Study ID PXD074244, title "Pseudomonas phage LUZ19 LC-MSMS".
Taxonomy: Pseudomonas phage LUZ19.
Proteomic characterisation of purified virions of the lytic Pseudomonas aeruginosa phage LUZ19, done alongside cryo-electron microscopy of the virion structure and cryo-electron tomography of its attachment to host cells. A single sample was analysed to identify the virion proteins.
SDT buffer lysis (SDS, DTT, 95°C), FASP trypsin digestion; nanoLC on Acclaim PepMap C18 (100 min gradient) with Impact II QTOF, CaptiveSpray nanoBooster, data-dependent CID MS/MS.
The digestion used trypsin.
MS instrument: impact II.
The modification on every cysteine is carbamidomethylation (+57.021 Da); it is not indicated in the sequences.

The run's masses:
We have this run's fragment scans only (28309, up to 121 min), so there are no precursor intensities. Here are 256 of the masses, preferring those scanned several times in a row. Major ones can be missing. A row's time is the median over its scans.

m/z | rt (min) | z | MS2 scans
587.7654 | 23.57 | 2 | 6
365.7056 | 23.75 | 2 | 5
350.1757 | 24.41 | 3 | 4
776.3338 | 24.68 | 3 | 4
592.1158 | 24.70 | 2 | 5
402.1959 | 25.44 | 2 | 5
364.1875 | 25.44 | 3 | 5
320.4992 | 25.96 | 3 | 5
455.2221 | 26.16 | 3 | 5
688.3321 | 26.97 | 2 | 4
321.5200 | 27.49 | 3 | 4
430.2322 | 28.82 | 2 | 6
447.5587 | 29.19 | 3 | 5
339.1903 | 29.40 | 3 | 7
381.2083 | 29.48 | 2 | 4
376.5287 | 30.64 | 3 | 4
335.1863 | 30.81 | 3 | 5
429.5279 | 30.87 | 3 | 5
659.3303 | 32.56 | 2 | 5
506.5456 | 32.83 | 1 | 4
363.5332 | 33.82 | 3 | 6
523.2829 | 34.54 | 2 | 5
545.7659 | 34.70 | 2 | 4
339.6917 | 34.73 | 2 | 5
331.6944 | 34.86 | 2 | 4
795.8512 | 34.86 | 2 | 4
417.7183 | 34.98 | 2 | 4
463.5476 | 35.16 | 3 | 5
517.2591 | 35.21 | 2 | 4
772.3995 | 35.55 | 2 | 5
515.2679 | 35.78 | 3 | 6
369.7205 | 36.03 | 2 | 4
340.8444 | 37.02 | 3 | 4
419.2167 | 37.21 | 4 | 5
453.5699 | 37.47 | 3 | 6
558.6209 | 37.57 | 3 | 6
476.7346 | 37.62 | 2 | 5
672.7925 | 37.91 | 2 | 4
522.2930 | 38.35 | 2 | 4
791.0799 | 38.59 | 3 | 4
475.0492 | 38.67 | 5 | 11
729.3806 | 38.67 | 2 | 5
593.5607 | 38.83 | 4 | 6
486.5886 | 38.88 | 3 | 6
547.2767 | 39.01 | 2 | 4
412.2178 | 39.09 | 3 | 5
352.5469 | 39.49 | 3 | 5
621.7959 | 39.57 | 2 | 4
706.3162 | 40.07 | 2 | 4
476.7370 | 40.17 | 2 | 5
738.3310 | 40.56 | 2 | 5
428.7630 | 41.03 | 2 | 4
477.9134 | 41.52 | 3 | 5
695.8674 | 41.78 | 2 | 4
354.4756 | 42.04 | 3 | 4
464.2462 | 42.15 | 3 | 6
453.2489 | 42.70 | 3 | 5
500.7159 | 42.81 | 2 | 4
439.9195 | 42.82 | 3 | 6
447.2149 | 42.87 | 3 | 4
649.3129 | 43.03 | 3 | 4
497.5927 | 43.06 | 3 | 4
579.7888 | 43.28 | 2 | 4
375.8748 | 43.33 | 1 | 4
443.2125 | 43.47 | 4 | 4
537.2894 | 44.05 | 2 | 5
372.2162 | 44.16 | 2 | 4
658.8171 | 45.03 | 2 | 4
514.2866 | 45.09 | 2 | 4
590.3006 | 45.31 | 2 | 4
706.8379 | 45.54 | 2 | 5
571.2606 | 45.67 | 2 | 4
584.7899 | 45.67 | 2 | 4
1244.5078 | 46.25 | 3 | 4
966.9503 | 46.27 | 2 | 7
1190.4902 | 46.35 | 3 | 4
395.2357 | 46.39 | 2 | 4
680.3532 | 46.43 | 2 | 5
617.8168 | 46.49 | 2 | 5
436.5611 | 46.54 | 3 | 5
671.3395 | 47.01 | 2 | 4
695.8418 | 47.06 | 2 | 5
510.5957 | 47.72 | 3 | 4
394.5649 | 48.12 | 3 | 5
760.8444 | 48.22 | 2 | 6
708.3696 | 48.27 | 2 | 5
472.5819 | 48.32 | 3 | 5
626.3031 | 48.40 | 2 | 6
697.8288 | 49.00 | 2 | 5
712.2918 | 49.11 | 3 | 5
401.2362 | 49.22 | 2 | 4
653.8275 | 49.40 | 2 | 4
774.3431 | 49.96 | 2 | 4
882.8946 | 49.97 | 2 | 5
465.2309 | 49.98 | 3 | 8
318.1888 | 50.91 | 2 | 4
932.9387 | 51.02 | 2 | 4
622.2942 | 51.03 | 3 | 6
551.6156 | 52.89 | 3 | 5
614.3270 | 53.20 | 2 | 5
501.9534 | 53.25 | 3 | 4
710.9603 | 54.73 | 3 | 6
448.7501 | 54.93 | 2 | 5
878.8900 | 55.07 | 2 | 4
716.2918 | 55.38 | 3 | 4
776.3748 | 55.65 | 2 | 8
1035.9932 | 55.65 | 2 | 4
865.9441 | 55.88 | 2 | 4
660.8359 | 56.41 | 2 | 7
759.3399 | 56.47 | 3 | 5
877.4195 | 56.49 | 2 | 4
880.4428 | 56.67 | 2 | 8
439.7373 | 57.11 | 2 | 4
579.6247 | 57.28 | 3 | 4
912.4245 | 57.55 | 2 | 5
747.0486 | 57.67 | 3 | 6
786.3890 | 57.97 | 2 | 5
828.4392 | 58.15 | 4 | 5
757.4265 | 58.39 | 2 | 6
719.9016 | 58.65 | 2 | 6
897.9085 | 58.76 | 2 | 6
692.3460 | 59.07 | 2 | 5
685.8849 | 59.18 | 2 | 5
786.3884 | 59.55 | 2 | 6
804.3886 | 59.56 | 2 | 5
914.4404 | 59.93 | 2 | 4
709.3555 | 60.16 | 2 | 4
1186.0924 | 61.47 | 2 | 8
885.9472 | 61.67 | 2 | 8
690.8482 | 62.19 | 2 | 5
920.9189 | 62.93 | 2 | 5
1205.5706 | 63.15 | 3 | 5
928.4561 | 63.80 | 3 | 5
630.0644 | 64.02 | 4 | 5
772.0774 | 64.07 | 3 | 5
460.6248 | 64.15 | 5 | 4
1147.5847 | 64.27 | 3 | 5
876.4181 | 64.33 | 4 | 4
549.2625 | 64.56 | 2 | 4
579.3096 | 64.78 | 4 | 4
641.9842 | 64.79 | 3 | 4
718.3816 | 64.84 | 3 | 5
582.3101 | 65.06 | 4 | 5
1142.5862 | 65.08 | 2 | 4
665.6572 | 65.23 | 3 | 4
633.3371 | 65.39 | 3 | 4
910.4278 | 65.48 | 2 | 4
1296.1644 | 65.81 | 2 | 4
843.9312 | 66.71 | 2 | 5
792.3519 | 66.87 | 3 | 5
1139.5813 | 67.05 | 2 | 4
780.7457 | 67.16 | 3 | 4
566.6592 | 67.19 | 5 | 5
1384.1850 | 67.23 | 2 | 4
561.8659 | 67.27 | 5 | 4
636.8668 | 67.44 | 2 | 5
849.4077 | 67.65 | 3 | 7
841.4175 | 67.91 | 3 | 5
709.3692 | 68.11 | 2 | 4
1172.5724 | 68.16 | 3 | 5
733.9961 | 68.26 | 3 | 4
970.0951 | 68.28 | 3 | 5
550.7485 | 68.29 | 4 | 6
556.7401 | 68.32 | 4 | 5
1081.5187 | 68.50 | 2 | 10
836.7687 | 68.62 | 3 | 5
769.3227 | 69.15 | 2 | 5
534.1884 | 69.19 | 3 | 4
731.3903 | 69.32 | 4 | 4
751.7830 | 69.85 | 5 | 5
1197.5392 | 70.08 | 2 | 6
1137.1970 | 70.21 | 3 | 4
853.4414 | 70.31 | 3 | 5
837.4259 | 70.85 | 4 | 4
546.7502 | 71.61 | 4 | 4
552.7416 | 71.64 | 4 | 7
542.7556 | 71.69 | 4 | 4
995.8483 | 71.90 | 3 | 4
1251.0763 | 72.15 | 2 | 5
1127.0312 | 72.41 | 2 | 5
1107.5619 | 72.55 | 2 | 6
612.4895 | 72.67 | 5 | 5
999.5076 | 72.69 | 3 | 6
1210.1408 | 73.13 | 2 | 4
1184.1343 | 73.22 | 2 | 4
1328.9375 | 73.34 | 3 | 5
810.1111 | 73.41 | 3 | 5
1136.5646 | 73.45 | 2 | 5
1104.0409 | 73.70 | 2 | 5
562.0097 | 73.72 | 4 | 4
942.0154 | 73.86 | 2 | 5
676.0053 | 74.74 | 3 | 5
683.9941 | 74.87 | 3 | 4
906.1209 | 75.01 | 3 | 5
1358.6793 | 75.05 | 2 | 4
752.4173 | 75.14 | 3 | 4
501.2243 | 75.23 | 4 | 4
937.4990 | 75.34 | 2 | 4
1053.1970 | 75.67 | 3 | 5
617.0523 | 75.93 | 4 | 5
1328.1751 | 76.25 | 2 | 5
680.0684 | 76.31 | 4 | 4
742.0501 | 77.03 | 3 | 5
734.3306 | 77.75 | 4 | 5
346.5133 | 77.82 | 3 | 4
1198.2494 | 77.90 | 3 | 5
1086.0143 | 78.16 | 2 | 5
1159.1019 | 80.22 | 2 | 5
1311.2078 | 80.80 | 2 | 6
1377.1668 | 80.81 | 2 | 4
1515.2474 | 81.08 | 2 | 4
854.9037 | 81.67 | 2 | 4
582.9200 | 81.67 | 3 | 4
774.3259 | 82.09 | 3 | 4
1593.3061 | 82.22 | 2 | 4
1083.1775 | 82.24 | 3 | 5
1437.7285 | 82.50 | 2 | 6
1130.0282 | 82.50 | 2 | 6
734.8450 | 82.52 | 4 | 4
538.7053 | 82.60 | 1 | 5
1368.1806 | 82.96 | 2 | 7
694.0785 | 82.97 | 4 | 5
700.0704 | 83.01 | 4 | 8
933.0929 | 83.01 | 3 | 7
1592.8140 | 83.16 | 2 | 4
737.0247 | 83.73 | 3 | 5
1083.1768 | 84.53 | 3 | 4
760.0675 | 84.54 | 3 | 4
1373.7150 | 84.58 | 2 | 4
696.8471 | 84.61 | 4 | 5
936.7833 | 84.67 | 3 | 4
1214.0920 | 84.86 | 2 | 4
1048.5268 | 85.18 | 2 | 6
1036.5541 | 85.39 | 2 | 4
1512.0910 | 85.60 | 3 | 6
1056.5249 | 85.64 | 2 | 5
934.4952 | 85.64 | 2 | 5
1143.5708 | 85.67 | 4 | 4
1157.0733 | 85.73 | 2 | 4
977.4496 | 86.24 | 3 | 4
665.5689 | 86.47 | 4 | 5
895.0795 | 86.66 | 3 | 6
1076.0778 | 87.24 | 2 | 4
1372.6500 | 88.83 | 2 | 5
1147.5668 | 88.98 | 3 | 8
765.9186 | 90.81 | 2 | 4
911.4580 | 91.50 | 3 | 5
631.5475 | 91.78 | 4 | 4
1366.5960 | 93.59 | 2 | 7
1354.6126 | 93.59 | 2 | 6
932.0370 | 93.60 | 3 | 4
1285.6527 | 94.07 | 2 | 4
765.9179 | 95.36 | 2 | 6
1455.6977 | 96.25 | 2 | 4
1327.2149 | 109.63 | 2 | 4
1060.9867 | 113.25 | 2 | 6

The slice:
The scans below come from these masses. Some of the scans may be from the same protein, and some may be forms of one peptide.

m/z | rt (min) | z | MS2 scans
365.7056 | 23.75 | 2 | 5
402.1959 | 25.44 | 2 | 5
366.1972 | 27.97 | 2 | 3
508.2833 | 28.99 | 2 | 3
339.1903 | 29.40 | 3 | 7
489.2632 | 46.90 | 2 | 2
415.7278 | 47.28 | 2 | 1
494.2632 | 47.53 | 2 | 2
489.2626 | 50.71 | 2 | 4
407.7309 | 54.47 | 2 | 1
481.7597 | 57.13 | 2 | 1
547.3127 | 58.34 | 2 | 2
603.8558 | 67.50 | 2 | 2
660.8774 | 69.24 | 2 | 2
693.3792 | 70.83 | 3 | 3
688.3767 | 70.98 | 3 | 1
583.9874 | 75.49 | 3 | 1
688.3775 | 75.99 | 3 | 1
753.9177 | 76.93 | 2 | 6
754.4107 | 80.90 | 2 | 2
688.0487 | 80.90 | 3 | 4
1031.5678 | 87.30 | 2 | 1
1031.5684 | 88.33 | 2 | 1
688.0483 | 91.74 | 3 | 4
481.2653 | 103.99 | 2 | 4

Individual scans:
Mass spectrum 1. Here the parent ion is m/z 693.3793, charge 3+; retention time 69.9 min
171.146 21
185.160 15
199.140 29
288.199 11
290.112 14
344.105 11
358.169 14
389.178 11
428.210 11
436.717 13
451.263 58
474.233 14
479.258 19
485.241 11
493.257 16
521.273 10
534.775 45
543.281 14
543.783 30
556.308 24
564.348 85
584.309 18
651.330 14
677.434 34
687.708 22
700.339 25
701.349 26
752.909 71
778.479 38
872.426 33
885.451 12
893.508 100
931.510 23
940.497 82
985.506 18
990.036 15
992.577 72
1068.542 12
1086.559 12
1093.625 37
Peak labels: 199.140 (b2+), 288.199 (y2+), 358.169 (internal-NDK), 428.210 (b4+), 436.717 (b7++), 451.263 (y3+), 493.257 (b8++), 534.775 (b9-H2O++), 543.783 (b9++), 556.308 (b5+), 564.348 (y4+), 584.309 (b10-H2O++), 677.434 (y5+), 687.708 (precursor-NH3+++), 701.349 (b12++), 752.909 (y12-H2O++), 778.479 (y6+), 872.426 (b7+), 893.508 (y7+), 940.497 (y15++), 985.506 (b8+), 990.036 (y16++), 992.577 (y8+), 1068.542 (b9-H2O+), 1086.559 (b9+), 1093.625 (y9+)
Top candidate: VVNDKW[+15.9949]NLTVDTLLYLR [0.75]
Source protein: Major capsid protein (gp32, A9J7B7), if the peptide is right

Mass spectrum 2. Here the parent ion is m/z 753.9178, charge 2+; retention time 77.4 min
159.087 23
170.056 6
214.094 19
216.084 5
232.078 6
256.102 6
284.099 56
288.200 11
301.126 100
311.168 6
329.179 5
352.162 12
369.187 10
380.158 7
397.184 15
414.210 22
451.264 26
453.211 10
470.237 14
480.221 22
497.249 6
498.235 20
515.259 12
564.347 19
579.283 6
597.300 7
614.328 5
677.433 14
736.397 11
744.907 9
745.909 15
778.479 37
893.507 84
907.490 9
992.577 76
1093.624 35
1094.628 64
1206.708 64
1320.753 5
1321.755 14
Peak labels: 284.099 (b2-NH3+), 288.200 (y2+), 301.126 (b2+), 311.168 (internal-NLT-H2O), 329.179 (internal-NLT), 397.184 (b3-NH3+), 414.210 (b3+), 451.264 (y3+), 497.249 (b4-H2O+), 498.235 (b4-NH3+), 515.259 (b4+), 564.347 (y4+), 597.300 (b5-NH3+), 614.328 (b5+), 677.433 (y5+), 744.907 (precursor-H2O++), 778.479 (y6+), 893.507 (y7+), 992.577 (y8+), 1093.624 (y9+), 1206.708 (y10+), 1320.753 (y11+)
Top candidate: WNLTVDTLLYLR [0.99]
Source protein: Major capsid protein (gp32, A9J7B7)

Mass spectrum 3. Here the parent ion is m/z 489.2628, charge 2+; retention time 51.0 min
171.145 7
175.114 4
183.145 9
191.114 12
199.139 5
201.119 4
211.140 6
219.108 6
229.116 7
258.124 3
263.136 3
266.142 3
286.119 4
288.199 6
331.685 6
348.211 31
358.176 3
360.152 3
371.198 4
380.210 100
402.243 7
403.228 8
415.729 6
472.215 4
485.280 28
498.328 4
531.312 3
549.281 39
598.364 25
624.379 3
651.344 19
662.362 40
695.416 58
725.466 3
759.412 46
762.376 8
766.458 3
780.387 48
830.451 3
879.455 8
Peak labels: 288.199 (y2+), 331.685 (y5++), 348.211 (y6-CH4SO++), 358.176 (internal-PLM[+15.9949]), 380.210 (y6++), 402.243 (y3+), 415.729 (y7++), 485.280 (y4-CH4SO+), 549.281 (y4+), 598.364 (y5-CH4SO+), 662.362 (y5+), 695.416 (y6-CH4SO+), 759.412 (y6+), 766.458 (y7-CH4SO+), 830.451 (y7+)
Top candidate: FAPLM[+15.9949]NIR [0.99]
Source protein: Major capsid protein (gp32, A9J7B7)

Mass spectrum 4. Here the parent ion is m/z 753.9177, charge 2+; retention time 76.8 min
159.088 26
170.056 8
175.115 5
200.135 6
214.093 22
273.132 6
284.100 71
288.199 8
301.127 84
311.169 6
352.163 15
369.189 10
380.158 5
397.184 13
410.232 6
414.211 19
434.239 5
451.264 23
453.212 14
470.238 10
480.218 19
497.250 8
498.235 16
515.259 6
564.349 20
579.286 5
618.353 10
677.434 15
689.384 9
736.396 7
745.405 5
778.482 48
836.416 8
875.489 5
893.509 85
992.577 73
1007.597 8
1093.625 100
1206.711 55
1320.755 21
The same precursor as scan 2. The peaks in common include that scan's y4+, y5+, y6+, y7+, y8+, y9+, y10+ and y11+.
Peak labels: 273.132 (a2+), 284.100 (b2-NH3+), 288.199 (y2+), 301.127 (b2+), 397.184 (b3-NH3+), 414.211 (b3+), 434.239 (y3-NH3+), 451.264 (y3+), 497.250 (b4-H2O+), 498.235 (b4-NH3+), 515.259 (b4+), 564.349 (y4+), 677.434 (y5+), 745.405 (precursor-NH3++), 778.482 (y6+), 875.489 (y7-H2O+), 893.509 (y7+), 992.577 (y8+), 1093.625 (y9+), 1206.711 (y10+), 1320.755 (y11+)
Top candidate: WNLTVDTLLYLR [0.99]
Source protein: Major capsid protein (gp32, A9J7B7)

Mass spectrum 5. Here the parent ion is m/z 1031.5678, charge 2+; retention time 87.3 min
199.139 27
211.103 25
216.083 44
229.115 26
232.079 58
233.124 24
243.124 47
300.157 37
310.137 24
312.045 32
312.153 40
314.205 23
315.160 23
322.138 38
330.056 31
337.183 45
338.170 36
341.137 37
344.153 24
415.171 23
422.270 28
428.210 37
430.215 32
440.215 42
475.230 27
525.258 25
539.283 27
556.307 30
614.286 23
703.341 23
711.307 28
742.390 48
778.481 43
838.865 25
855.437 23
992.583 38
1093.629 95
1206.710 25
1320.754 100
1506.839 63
Against scan 2, the neutral mass is about 555.30 Da heavier. Shared peaks include scan 2's y6+, y8+, y9+, y10+ and y11+.
Peak labels: 314.205 (internal-LTV), 428.210 (b4+), 539.283 (b5-NH3+), 556.307 (b5+), 742.390 (b6+), 778.481 (y6+), 992.583 (y8+), 1093.629 (y9+), 1206.710 (y10+), 1320.754 (y11+), 1506.839 (y12+)
Top candidate: VVNDKWNLTVDTLLYLR [0.90]
Source protein: Major capsid protein (gp32, A9J7B7)

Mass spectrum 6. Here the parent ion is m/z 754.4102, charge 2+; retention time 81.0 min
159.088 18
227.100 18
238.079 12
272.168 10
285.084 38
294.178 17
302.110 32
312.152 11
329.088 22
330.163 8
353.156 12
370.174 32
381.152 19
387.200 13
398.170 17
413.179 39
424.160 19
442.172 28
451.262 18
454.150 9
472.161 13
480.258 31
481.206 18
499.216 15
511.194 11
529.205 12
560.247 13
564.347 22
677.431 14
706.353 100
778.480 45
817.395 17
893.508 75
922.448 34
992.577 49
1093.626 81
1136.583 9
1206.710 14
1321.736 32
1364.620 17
Compared with scan 2, the neutral mass is about 0.98 Da heavier. Shared peaks include scan 2's y3+, y4+, y5+, y6+, y7+, y8+, y9+ and y10+. Moved by the same mass: scan 2's b2+ to 302.110, y11+ to 1321.736.
Peak labels: 285.084 (b2-NH3+), 302.110 (b2+), 312.152 (internal-N[+0.9840]LT-H2O), 330.163 (internal-N[+0.9840]LT), 387.200 (a3+), 398.170 (b3-NH3+), 451.262 (y3+), 499.216 (b4-NH3+), 564.347 (y4+), 677.431 (y5+), 778.480 (y6+), 893.508 (y7+), 992.577 (y8+), 1093.626 (y9+), 1206.710 (y10+), 1321.736 (y11+)
Top candidate: WN[+0.9840]LTVDTLLYLR [0.98]
Source protein: Major capsid protein (gp32, A9J7B7)

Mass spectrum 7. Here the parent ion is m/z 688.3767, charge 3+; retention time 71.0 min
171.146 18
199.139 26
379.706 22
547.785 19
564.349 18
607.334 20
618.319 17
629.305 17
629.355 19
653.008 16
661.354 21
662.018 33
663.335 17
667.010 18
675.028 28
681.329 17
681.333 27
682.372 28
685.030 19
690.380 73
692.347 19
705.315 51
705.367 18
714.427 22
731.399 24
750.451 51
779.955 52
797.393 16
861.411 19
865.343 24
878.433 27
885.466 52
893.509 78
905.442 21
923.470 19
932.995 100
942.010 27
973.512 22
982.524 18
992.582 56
Peak labels: 564.349 (y4+), 682.372 (precursor-H2O+++), 893.509 (y7+), 932.995 (y15++), 973.512 (y16-H2O++), 982.524 (y16++), 992.582 (y8+)
Top candidate: VVN[+0.9840]DKWNLTVDTLLYLR [0.40]; else VVNDKWN[+0.9840]LTVDTLLYLR [0.35]
Localization is not certain.
Source protein: Major capsid protein (gp32, A9J7B7), if the peptide is right

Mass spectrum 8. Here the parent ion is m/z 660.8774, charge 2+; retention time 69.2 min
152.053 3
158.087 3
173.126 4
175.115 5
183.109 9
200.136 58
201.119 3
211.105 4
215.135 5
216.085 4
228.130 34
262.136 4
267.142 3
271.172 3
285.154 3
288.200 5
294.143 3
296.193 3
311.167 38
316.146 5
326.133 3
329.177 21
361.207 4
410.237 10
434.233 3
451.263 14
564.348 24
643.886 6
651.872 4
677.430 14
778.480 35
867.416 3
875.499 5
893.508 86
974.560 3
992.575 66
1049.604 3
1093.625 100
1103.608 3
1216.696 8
Against scan 4, the neutral mass is about 186.08 Da lighter. Recurring here: scan 4's y2+, y3+, y4+, y5+, y6+, y7+, y8+ and y9+. Moved by the same mass: that scan's b3+ to 228.130 (b2+ here), b4+ to 329.177 (b3+ here).
Peak labels: 200.136 (a2+), 211.105 (b2-NH3+), 228.130 (b2+), 271.172 (y2-NH3+), 288.200 (y2+), 311.167 (b3-H2O+), 316.146 (internal-TVD), 329.177 (b3+), 410.237 (b4-H2O+), 434.233 (y3-NH3+), 451.263 (y3+), 564.348 (y4+), 651.872 (precursor-H2O++), 677.430 (y5+), 778.480 (y6+), 875.499 (y7-H2O+), 893.508 (y7+), 974.560 (y8-H2O+), 992.575 (y8+), 1093.625 (y9+)
Top candidate: NLTVDTLLYLR [0.99]
Source protein: Major capsid protein (gp32, A9J7B7)

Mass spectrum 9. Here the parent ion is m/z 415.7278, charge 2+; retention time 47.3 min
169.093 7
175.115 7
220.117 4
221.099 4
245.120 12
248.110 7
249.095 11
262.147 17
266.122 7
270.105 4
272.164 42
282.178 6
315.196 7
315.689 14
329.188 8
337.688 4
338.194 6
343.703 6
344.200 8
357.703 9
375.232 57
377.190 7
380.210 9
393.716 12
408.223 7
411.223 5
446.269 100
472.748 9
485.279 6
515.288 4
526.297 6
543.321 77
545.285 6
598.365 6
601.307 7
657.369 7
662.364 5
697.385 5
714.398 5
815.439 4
Peak labels: 282.178 (b3+), 380.210 (y6++), 598.365 (y5-CH4SO+), 662.364 (y5+)
Top candidate: APLM[+15.9949]NIR [0.55]
Source protein: Major capsid protein (gp32, A9J7B7), if the peptide is right

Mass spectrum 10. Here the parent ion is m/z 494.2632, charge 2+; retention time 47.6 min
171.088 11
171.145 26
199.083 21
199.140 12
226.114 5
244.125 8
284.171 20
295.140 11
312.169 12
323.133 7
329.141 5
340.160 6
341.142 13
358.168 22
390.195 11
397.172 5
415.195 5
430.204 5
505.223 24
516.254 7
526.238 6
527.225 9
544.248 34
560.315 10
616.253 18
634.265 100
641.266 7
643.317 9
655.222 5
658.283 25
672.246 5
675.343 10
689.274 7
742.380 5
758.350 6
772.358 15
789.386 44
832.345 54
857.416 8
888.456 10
Peak labels: 415.195 (y3-NH3+), 560.315 (y4+), 675.343 (y5+), 742.380 (b6+), 772.358 (y6-NH3+), 789.386 (y6+), 888.456 (y7+)
Top candidate: VVNDKWNL [0.99]
Source protein: Major capsid protein (gp32, A9J7B7)

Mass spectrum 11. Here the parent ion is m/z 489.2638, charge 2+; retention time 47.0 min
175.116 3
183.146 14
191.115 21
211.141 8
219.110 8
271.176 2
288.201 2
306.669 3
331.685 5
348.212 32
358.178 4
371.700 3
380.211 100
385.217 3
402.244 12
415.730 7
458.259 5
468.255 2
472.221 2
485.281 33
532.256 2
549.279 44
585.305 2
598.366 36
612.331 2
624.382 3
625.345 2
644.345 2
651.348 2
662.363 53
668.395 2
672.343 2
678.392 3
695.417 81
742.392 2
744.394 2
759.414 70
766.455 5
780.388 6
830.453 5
The same precursor as scan 3, but 4 min earlier. Shared peaks include that scan's y3+, y4+, y5+, y5++, y6+, y6++, y7+ and y7++.
Peak labels: 175.116 (y1+), 191.115 (a2+), 211.141 (internal-PL), 219.110 (b2+), 271.176 (y2-NH3+), 288.201 (y2+), 331.685 (y5++), 348.212 (y6-CH4SO++), 358.178 (internal-PLM[+15.9949]), 371.700 (y6-NH3++), 380.211 (y6++), 385.217 (y3-NH3+), 402.244 (y3+), 415.730 (y7++), 472.221 (internal-PLM[+15.9949]N), 485.281 (y4-CH4SO+), 532.256 (y4-NH3+), 549.279 (y4+), 585.305 (internal-PLM[+15.9949]NI), 598.366 (y5-CH4SO+), 662.363 (y5+), 695.417 (y6-CH4SO+), 742.392 (y6-NH3+), 759.414 (y6+), 766.455 (y7-CH4SO+), 830.453 (y7+)
Top candidate: FAPLM[+15.9949]NIR [0.99]
Source protein: Major capsid protein (gp32, A9J7B7)

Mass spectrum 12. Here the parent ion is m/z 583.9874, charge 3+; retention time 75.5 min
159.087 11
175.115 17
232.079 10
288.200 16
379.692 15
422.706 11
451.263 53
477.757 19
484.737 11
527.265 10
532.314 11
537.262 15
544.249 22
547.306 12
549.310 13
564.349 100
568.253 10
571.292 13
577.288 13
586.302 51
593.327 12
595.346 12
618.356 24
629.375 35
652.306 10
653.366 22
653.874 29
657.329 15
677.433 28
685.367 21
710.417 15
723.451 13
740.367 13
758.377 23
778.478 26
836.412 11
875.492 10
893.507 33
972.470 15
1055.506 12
Against scan 2, the neutral mass is about 243.12 Da heavier. Shared peaks include that scan's y2+, y3+, y4+, y5+, y6+ and y7+. Shifted by that mass: that scan's b2+ to 544.249 (b4+ here), b3+ to 657.329 (b5+ here), b4+ to 758.377 (b6+ here).
Peak labels: 175.115 (y1+), 288.200 (y2+), 379.692 (b6++), 451.263 (y3+), 537.262 (b9++), 544.249 (b4+), 547.306 (y9++), 564.349 (y4+), 595.346 (y10-NH3++), 657.329 (b5+), 677.433 (y5+), 740.367 (b6-H2O+), 758.377 (b6+), 778.478 (y6+), 875.492 (y7-H2O+), 893.507 (y7+), 972.470 (b8+), 1055.506 (b9-H2O+)
Top candidate: DKWNLTVDTLLYLR [0.99]
Source protein: Major capsid protein (gp32, A9J7B7)

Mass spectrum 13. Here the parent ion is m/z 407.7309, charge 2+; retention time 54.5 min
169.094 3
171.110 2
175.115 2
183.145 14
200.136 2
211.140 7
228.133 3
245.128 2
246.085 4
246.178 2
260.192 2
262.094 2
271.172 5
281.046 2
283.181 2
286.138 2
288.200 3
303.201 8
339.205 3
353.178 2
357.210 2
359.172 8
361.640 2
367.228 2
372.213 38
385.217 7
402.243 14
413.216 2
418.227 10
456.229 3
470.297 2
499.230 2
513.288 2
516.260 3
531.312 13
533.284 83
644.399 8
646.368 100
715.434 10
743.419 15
Compared with scan 11, this peptide measures about 163.07 Da lighter. Shared peaks include that scan's y1+, y2+ and y3+.
Peak labels: 169.094 (b2+), 175.115 (y1+), 228.133 (internal-NI), 245.128 (internal-LM), 271.172 (y2-NH3+), 288.200 (y2+), 359.172 (internal-LMN), 372.213 (y6++), 385.217 (y3-NH3+), 402.243 (y3+), 413.216 (b4+), 516.260 (y4-NH3+), 533.284 (y4+), 646.368 (y5+), 743.419 (y6+)
Top candidate: APLMNIR [0.99]
Source protein: Major capsid protein (gp32, A9J7B7)

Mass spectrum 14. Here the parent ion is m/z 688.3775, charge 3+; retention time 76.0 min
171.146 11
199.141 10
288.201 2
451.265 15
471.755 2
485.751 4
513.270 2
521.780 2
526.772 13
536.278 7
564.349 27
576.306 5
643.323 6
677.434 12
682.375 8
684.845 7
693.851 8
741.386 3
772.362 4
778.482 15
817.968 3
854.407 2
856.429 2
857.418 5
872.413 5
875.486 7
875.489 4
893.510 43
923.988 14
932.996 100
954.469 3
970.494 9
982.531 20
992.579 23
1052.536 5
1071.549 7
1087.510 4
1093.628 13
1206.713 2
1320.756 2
Relative to scan 5, this peptide measures about 0.99 Da heavier. Recurring here: that scan's y6+, y8+, y9+, y10+ and y11+.
Peak labels: 171.146 (a2+), 199.141 (b2+), 288.201 (y2+), 451.265 (y3+), 485.751 (b8++), 536.278 (b9++), 564.349 (y4+), 643.323 (b11++), 677.434 (y5+), 682.375 (precursor-H2O+++), 684.845 (b12-H2O++), 693.851 (b12++), 741.386 (b13-H2O++), 778.482 (y6+), 817.968 (y13++), 857.418 (b7+), 875.486 (y14++), 875.489 (y7-H2O+), 893.510 (y7+), 923.988 (y15-H2O++), 932.996 (y15++), 970.494 (b8+), 982.531 (y16++), 992.579 (y8+), 1071.549 (b9+), 1093.628 (y9+), 1206.713 (y10+), 1320.756 (y11+)
Top candidate: VVN[+0.9840]DKWNLTVDTLLYLR [0.99]
Source protein: Major capsid protein (gp32, A9J7B7)

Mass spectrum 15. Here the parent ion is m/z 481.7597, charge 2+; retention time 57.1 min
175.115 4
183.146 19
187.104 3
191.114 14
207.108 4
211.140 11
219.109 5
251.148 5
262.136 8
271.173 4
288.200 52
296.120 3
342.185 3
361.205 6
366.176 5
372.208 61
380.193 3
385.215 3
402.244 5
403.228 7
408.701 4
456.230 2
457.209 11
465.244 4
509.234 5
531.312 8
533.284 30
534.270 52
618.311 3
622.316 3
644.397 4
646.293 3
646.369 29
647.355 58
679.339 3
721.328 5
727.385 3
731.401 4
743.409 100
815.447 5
Peak labels: 219.109 (b2+), 271.173 (y2-NH3+), 288.200 (y2+), 342.185 (internal-PLM), 385.215 (y3-H2O+), 403.228 (y3+), 457.209 (internal-PLMN[+0.9840]), 534.270 (y4+), 647.355 (y5+), 727.385 (y6-NH3+), 815.447 (y7+)
Top candidate: FAPLMN[+0.9840]IR [0.30]; else FAPLMNIR as its M+1 isotope [0.25]
The 1 Da shift has two readings: isotope or deamidation.
Source protein: Major capsid protein (gp32, A9J7B7), if the peptide is right

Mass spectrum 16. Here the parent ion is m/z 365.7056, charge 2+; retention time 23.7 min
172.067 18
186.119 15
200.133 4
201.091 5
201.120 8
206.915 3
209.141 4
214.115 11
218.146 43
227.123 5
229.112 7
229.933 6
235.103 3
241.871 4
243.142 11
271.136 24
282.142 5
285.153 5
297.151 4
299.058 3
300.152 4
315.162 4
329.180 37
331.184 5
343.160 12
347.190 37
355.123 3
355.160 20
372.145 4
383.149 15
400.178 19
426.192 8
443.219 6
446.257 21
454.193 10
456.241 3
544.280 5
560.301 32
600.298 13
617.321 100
Peak labels: 201.120 (y2-NH3+), 214.115 (internal-NV), 218.146 (y2+), 271.136 (internal-GNV), 282.142 (internal-VEA-H2O), 285.153 (b3+), 300.152 (internal-VEA), 329.180 (y3-H2O+), 343.160 (internal-NVE), 347.190 (y3+), 400.178 (internal-GNVE), 446.257 (y4+), 560.301 (y5+), 600.298 (y6-NH3+), 617.321 (y6+)
Top candidate: LGNVEAK [0.99]
Source protein: Major capsid protein (gp32, A9J7B7)

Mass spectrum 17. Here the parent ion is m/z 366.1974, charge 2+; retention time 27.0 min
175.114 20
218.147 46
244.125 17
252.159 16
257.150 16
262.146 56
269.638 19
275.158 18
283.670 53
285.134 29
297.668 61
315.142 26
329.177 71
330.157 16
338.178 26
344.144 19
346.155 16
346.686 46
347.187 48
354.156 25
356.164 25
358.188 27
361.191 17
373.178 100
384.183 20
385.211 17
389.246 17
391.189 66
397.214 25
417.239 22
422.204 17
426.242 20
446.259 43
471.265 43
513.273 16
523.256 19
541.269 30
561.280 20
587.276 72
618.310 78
Compared with scan 16, this peptide measures about 0.98 Da heavier. Shared peaks include scan 16's y2+, y3+ and y4+. Moved by the same mass: that scan's y5+ to 561.280, y6+ to 618.310.
Peak labels: 218.147 (y2+), 329.177 (y3-H2O+), 330.157 (y3-NH3+), 344.144 (internal-N[+0.9840]VE), 347.187 (y3+), 385.211 (b4+), 446.259 (y4+), 561.280 (y5+), 618.310 (y6+)
Top candidate: LGN[+0.9840]VEAK [0.99]
Source protein: Major capsid protein (gp32, A9J7B7)

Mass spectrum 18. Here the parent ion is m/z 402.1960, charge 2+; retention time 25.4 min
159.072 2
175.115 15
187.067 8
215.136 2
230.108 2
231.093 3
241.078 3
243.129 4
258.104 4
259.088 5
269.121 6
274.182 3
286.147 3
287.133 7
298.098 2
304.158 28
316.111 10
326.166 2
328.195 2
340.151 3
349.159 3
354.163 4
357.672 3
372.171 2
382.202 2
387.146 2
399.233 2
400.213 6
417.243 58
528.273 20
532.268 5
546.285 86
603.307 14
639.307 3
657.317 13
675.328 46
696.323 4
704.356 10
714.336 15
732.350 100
Peak labels: 175.115 (y1+), 230.108 (a3+), 258.104 (b3+), 286.147 (y2-H2O+), 287.133 (y2-NH3+), 304.158 (y2+), 316.111 (internal-GEE), 354.163 (internal-EEL-H2O), 357.672 (y6-H2O++), 372.171 (internal-EEL), 387.146 (b4+), 399.233 (y3-H2O+), 400.213 (y3-NH3+), 417.243 (y3+), 528.273 (y4-H2O+), 546.285 (y4+), 657.317 (y5-H2O+), 675.328 (y5+), 714.336 (y6-H2O+), 732.350 (y6+)
Top candidate: AGEELER [0.99]
Source protein: Major capsid protein (gp32, A9J7B7)

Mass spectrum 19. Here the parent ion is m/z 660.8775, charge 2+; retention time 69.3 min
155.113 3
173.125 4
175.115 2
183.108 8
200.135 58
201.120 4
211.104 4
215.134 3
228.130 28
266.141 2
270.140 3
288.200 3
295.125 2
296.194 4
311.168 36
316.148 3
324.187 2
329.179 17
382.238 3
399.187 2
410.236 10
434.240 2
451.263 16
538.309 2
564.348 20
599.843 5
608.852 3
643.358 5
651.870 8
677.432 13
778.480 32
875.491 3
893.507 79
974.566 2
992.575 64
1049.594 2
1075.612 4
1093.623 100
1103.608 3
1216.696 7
Same precursor as scan 8 and at about the same time. The peaks in common include that scan's y2+, y3+, y4+, y5+, y6+, y7+, y8+ and y9+.
Peak labels: 211.104 (b2-NH3+), 228.130 (b2+), 288.200 (y2+), 311.168 (b3-H2O+), 316.148 (internal-TVD), 329.179 (b3+), 410.236 (b4-H2O+), 434.240 (y3-NH3+), 451.263 (y3+), 538.309 (y9-H2O++), 564.348 (y4+), 651.870 (precursor-H2O++), 677.432 (y5+), 778.480 (y6+), 875.491 (y7-H2O+), 893.507 (y7+), 974.566 (y8-H2O+), 992.575 (y8+), 1075.612 (y9-H2O+), 1093.623 (y9+)
Top candidate: NLTVDTLLYLR [0.99]
Source protein: Major capsid protein (gp32, A9J7B7)

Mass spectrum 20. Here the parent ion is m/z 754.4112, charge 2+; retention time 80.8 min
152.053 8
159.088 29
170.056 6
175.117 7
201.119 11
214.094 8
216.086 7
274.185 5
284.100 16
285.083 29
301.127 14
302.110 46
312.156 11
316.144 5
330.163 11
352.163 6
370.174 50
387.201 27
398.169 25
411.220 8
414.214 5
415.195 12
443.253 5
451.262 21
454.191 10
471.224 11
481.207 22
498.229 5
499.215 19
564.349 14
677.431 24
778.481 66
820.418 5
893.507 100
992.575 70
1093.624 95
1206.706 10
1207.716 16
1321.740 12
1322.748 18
Same precursor as scan 6 and at about the same time. Recurring here: that scan's y4+, y5+, y6+, y7+, y8+, y9+, y10+ and y11+.
Peak labels: 175.117 (y1+), 284.100 (b2-H2O+), 285.083 (b2-NH3+), 302.110 (b2+), 312.156 (internal-N[+0.9840]LT-H2O), 330.163 (internal-N[+0.9840]LT), 387.201 (a3+), 398.169 (b3-NH3+), 415.195 (b3+), 451.262 (y3+), 498.229 (b4-H2O+), 499.215 (b4-NH3+), 564.349 (y4+), 677.431 (y5+), 778.481 (y6+), 893.507 (y7+), 992.575 (y8+), 1093.624 (y9+), 1206.706 (y10+), 1321.740 (y11+), 1322.748 (y11+ 13C)
Top candidate: WN[+0.9840]LTVDTLLYLR [0.99]
Source protein: Major capsid protein (gp32, A9J7B7)

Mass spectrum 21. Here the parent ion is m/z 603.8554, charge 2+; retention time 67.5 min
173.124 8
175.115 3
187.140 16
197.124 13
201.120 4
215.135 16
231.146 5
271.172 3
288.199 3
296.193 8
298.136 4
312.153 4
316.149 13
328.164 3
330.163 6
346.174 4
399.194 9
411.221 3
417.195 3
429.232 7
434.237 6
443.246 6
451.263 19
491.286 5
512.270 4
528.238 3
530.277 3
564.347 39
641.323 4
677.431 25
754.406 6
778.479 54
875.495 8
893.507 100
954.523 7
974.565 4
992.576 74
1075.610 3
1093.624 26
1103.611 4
Relative to scan 8, this peptide measures about 114.04 Da lighter. The peaks in common include that scan's y2+, y3+, y4+, y5+, y6+, y7+, y8+ and y9+. Shifted by that mass: that scan's b3+ to 215.135 (b2+ here).
Peak labels: 175.115 (y1+), 187.140 (a2+), 197.124 (b2-H2O+), 215.135 (b2+), 271.172 (y2-NH3+), 288.199 (y2+), 296.193 (b3-H2O+), 298.136 (internal-TVD-H2O), 312.153 (internal-DTL-H2O), 316.149 (internal-TVD), 330.163 (internal-DTL), 411.221 (b4-H2O+), 417.195 (internal-TVDT), 429.232 (b4+), 434.237 (y3-NH3+), 443.246 (internal-DTLL), 451.263 (y3+), 491.286 (internal-TLLY), 512.270 (b5-H2O+), 530.277 (b5+), 564.347 (y4+), 677.431 (y5+), 778.479 (y6+), 875.495 (y7-H2O+), 893.507 (y7+), 974.565 (y8-H2O+), 992.576 (y8+), 1075.610 (y9-H2O+), 1093.624 (y9+)
Top candidate: LTVDTLLYLR [0.99]
Source protein: Major capsid protein (gp32, A9J7B7)

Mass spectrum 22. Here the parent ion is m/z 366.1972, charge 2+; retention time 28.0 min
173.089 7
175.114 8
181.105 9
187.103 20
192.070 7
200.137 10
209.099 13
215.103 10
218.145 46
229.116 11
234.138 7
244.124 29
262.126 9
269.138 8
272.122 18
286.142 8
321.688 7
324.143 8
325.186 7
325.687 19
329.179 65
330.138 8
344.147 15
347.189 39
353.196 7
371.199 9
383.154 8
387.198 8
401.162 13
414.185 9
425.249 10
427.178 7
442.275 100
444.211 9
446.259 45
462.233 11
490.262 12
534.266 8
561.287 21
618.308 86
The same precursor as scan 17. Recurring here: scan 17's y3+, y4+, y5+ and y6+.
Peak labels: 200.137 (y2-H2O+), 272.122 (internal-GN[+0.9840]V), 286.142 (b3+), 329.179 (y3-H2O+), 344.147 (internal-N[+0.9840]VE), 347.189 (y3+), 446.259 (y4+), 561.287 (y5+), 618.308 (y6+)
Top candidate: LGN[+0.9840]VEAK [0.98]
Source protein: Major capsid protein (gp32, A9J7B7)

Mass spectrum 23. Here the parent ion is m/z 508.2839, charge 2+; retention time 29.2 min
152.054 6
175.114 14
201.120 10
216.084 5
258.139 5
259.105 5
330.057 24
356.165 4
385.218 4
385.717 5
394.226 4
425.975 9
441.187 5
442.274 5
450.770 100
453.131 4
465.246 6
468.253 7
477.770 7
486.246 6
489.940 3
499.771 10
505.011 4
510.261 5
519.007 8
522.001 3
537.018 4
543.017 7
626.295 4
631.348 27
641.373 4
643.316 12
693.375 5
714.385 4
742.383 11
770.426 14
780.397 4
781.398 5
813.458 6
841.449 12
Peak labels: 201.120 (a2+), 385.218 (b3+), 385.717 (y7-NH3++), 394.226 (y7++), 450.770 (y8++), 499.771 (precursor-NH3++), 631.348 (y6+), 643.316 (b6+), 714.385 (a7+), 742.383 (b7+), 770.426 (y7-NH3+), 813.458 (a8+), 841.449 (b8+)
Top candidate: DLRGSNVVR [0.99]
Source protein: Major capsid protein (gp32, A9J7B7)

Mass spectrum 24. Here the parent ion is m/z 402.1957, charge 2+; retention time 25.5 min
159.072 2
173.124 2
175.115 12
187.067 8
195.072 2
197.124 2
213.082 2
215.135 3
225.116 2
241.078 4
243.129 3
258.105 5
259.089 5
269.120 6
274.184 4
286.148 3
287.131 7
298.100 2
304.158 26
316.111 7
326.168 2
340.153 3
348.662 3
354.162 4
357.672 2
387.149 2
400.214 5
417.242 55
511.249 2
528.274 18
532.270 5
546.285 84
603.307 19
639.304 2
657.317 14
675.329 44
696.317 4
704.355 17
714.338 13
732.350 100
The same precursor as scan 18 and at about the same time. Recurring here: scan 18's b3+, b4+, y1+, y2+, y3+, y4+, y5+ and y6+.
Peak labels: 175.115 (y1+), 258.105 (b3+), 259.089 (internal-EE), 286.148 (y2-H2O+), 287.131 (y2-NH3+), 298.100 (internal-GEE-H2O), 304.158 (y2+), 316.111 (internal-GEE), 357.672 (y6-H2O++), 387.149 (b4+), 400.214 (y3-NH3+), 417.242 (y3+), 528.274 (y4-H2O+), 546.285 (y4+), 657.317 (y5-H2O+), 675.329 (y5+), 714.338 (y6-H2O+), 732.350 (y6+)
Top candidate: AGEELER [0.99]
Source protein: Major capsid protein (gp32, A9J7B7)

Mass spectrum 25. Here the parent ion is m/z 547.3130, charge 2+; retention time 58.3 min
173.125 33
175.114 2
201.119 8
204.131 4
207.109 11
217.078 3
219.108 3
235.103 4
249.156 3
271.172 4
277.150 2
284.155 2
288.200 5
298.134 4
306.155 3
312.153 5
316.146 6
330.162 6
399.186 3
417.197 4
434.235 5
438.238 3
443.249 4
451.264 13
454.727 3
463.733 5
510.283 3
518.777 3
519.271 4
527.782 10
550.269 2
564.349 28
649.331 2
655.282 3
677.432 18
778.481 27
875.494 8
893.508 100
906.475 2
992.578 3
Against scan 21, the neutral mass is about 113.08 Da lighter. The peaks in common include scan 21's y2+, y3+, y4+, y5+, y6+, y7+ and y8+. Shifted by that mass: that scan's b4+ to 316.146 (b3+ here), b5+ to 417.197 (b4+ here).
Peak labels: 271.172 (y2-NH3+), 288.200 (y2+), 312.153 (internal-DTL-H2O), 316.146 (b3+), 330.162 (internal-DTL), 399.186 (b4-H2O+), 417.197 (b4+), 434.235 (y3-NH3+), 443.249 (internal-DTLL), 451.264 (y3+), 564.349 (y4+), 677.432 (y5+), 778.481 (y6+), 875.494 (y7-H2O+), 893.508 (y7+), 992.578 (y8+)
Top candidate: TVDTLLYLR [0.99]
Source protein: Major capsid protein (gp32, A9J7B7)

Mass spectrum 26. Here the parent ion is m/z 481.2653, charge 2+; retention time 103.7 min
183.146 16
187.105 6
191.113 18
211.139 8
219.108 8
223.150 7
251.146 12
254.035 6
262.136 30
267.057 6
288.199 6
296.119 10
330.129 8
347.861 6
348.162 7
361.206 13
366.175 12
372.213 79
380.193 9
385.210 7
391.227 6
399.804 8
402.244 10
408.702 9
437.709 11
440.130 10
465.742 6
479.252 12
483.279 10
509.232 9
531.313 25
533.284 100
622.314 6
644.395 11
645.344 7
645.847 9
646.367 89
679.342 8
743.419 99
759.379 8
Compared with scan 3, this peptide measures about 16.00 Da lighter. Shared peaks include that scan's y2+ and y3+. Moved by the same mass, divided by the ion's charge: scan 3's y4+ to 533.284, y5+ to 646.367, y6+ to 743.419, y6++ to 372.213.
Peak labels: 288.199 (y2+), 372.213 (y6++), 402.244 (y3+), 533.284 (y4+), 646.367 (y5+), 743.419 (y6+)
Top candidate: FAPLMNIR [0.99]
Source protein: Major capsid protein (gp32, A9J7B7)

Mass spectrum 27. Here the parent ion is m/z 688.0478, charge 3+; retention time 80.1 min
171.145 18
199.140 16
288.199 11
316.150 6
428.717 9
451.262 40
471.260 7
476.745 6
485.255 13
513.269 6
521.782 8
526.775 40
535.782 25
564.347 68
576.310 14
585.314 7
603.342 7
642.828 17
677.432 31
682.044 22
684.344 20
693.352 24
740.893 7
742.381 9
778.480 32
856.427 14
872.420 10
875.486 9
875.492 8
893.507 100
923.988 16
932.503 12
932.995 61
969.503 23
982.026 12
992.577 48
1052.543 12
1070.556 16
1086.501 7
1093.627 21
The same neutral mass as scan 5, in a different charge state, but 7 min earlier. Recurring here: that scan's b6+, y6+, y8+ and y9+.
Peak labels: 171.145 (a2+), 199.140 (b2+), 288.199 (y2+), 316.150 (internal-TVD), 428.717 (b7++), 451.262 (y3+), 476.745 (b8-NH3++), 485.255 (b8++), 526.775 (b9-H2O++), 535.782 (b9++), 564.347 (y4+), 576.310 (b10-H2O++), 585.314 (b10++), 642.828 (b11++), 677.432 (y5+), 682.044 (precursor-H2O+++), 684.344 (b12-H2O++), 693.352 (b12++), 740.893 (b13-H2O++), 742.381 (b6+), 778.480 (y6+), 856.427 (b7+), 875.486 (y14++), 875.492 (y7-H2O+), 893.507 (y7+), 923.988 (y15-NH3++), 932.503 (y15++), 969.503 (b8+), 982.026 (y16++), 992.577 (y8+), 1052.543 (b9-H2O+), 1070.556 (b9+), 1093.627 (y9+)
Top candidate: VVNDKWNLTVDTLLYLR [0.99]
Source protein: Major capsid protein (gp32, A9J7B7)

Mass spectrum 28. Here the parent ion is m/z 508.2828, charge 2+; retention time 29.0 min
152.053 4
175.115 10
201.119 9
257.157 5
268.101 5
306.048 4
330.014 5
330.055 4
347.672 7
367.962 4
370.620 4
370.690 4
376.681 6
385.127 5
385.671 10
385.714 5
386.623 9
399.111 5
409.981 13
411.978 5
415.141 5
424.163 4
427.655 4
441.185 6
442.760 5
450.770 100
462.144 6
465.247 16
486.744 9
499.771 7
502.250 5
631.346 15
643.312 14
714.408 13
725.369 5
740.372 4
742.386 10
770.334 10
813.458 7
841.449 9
The same precursor as scan 23 and at about the same time. Recurring here: scan 23's b6+, b7+, b8+, y6+ and y8++.
Peak labels: 201.119 (a2+), 257.157 (y2-NH3+), 385.714 (y7-NH3++), 450.770 (y8++), 499.771 (precursor-NH3++), 631.346 (y6+), 643.312 (b6+), 742.386 (b7+), 813.458 (a8+), 841.449 (b8+)
Top candidate: DLRGSNVVR [0.98]
Source protein: Major capsid protein (gp32, A9J7B7)

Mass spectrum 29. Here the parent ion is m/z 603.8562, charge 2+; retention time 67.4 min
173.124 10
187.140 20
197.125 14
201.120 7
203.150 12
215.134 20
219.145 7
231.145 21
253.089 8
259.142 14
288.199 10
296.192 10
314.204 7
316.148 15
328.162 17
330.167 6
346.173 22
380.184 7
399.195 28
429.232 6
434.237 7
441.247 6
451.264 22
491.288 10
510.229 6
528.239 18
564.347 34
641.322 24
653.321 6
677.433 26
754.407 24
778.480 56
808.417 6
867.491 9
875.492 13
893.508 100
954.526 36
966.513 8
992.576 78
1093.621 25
The same precursor as scan 21 and at about the same time. Recurring here: that scan's y2+, y3+, y4+, y5+, y6+, y7+, y8+ and y9+.
Peak labels: 197.125 (b2-H2O+), 288.199 (y2+), 296.192 (b3-H2O+), 314.204 (b3+), 316.148 (internal-TVD), 330.167 (internal-DTL), 429.232 (b4+), 434.237 (y3-NH3+), 451.264 (y3+), 564.347 (y4+), 677.433 (y5+), 778.480 (y6+), 875.492 (y7-H2O+), 893.508 (y7+), 992.576 (y8+), 1093.621 (y9+)
Top candidate: LTVDTLLYLR [0.99]
Source protein: Major capsid protein (gp32, A9J7B7)

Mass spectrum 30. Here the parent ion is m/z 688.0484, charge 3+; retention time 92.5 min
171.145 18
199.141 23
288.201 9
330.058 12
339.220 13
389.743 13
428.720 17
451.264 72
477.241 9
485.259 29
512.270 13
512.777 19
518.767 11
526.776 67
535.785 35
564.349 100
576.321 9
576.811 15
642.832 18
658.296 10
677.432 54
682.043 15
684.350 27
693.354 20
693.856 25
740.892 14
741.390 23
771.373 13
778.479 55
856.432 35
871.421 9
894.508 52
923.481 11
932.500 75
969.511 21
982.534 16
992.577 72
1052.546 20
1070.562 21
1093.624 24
Same precursor as scan 27, but 12 min later. The peaks in common include scan 27's y2+, y3+, y4+, y5+, y6+, y8+, y9+ and y15++.
Peak labels: 199.141 (b2+), 288.201 (y2+), 339.220 (y5++), 389.743 (y6++), 428.720 (b7++), 451.264 (y3+), 485.259 (b8++), 526.776 (b9-H2O++), 535.785 (b9++), 564.349 (y4+), 576.811 (b10-NH3++), 642.832 (b11++), 677.432 (y5+), 682.043 (precursor-H2O+++), 684.350 (b12-H2O++), 693.354 (b12++), 693.856 (b12++ 13C), 740.892 (b13-H2O++), 741.390 (b13-NH3++), 778.479 (y6+), 856.432 (b7+), 932.500 (y15++), 969.511 (b8+), 992.577 (y8+), 1052.546 (b9-H2O+), 1070.562 (b9+), 1093.624 (y9+)
Top candidate: VVNDKWNLTVDTLLYLR [0.99]
Source protein: Major capsid protein (gp32, A9J7B7)

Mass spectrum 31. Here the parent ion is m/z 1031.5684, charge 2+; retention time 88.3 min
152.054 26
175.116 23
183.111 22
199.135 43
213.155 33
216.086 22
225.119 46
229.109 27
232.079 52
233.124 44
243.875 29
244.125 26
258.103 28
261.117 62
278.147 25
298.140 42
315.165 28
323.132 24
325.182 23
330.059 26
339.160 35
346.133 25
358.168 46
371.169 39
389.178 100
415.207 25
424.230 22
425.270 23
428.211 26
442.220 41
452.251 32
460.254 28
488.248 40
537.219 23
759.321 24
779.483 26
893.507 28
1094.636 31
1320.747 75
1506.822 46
Same precursor as scan 5. The peaks in common include that scan's b4+, y11+ and y12+.
Peak labels: 175.116 (y1+), 428.211 (b4+), 893.507 (y7+), 1320.747 (y11+), 1506.822 (y12+)
Top candidate: VVNDKWNLTVDTLLYLR [0.90]
Source protein: Major capsid protein (gp32, A9J7B7)

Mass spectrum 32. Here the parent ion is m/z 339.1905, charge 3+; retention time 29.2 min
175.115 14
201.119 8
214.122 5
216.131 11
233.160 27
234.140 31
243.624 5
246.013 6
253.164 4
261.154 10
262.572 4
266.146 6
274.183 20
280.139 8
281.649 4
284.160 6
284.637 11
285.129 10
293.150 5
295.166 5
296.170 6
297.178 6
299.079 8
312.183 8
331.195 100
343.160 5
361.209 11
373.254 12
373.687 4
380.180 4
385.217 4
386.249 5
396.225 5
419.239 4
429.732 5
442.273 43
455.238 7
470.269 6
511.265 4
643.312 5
Peak labels: 274.183 (y2+), 373.254 (y3+), 385.217 (b3+), 470.269 (y4-NH3+), 511.265 (b5-H2O+), 643.312 (b6+)
Top candidate: DLRGSNVVR [0.90]
Source protein: Major capsid protein (gp32, A9J7B7)

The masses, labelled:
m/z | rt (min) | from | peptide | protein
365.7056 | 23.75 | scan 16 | LGNVEAK | gp32
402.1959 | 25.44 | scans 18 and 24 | AGEELER | gp32
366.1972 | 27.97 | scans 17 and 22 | LGN[+0.9840]VEAK | gp32
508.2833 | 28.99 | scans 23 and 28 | DLRGSNVVR | gp32
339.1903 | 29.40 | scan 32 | DLRGSNVVR | gp32
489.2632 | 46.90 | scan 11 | FAPLM[+15.9949]NIR | gp32
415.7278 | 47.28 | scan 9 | APLM[+15.9949]NIR (uncertain) | gp32, if the peptide is right
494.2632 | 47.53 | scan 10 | VVNDKWNL | gp32
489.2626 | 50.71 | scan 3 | FAPLM[+15.9949]NIR | gp32
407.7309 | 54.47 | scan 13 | APLMNIR | gp32
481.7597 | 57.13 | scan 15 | FAPLMN[+0.9840]IR (only a guess) | gp32, if the peptide is right
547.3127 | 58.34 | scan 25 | TVDTLLYLR | gp32
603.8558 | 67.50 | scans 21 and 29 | LTVDTLLYLR | gp32
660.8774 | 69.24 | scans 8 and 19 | NLTVDTLLYLR | gp32
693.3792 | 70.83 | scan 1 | VVNDKW[+15.9949]NLTVDTLLYLR (uncertain) | gp32, if the peptide is right
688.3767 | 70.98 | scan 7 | VVN[+0.9840]DKWNLTVDTLLYLR (only a guess) | gp32, if the peptide is right
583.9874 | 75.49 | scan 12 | DKWNLTVDTLLYLR | gp32
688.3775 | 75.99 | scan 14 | VVN[+0.9840]DKWNLTVDTLLYLR | gp32
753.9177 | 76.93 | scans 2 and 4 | WNLTVDTLLYLR | gp32
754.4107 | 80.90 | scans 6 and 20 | WN[+0.9840]LTVDTLLYLR | gp32
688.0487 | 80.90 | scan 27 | VVNDKWNLTVDTLLYLR | gp32
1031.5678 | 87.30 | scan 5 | VVNDKWNLTVDTLLYLR | gp32
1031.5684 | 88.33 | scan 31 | VVNDKWNLTVDTLLYLR | gp32
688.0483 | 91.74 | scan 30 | VVNDKWNLTVDTLLYLR | gp32
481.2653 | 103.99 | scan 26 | FAPLMNIR | gp32

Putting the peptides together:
- Scans 2, 3, 4, 5, 6, 8, 10, 11, 12, 13, 14, 16, 17, 18, 19, 20, 21, 22, 23, 24, 25, 26, 27, 28, 29, 30, 31 and 32: 12 peptides of Major capsid protein (gp32, A9J7B7). These scans cover residues 40-56, 60-66, 70-76 and 79-95 of its 335 residues. Scans 1, 7, 9 and 15 may belong here too.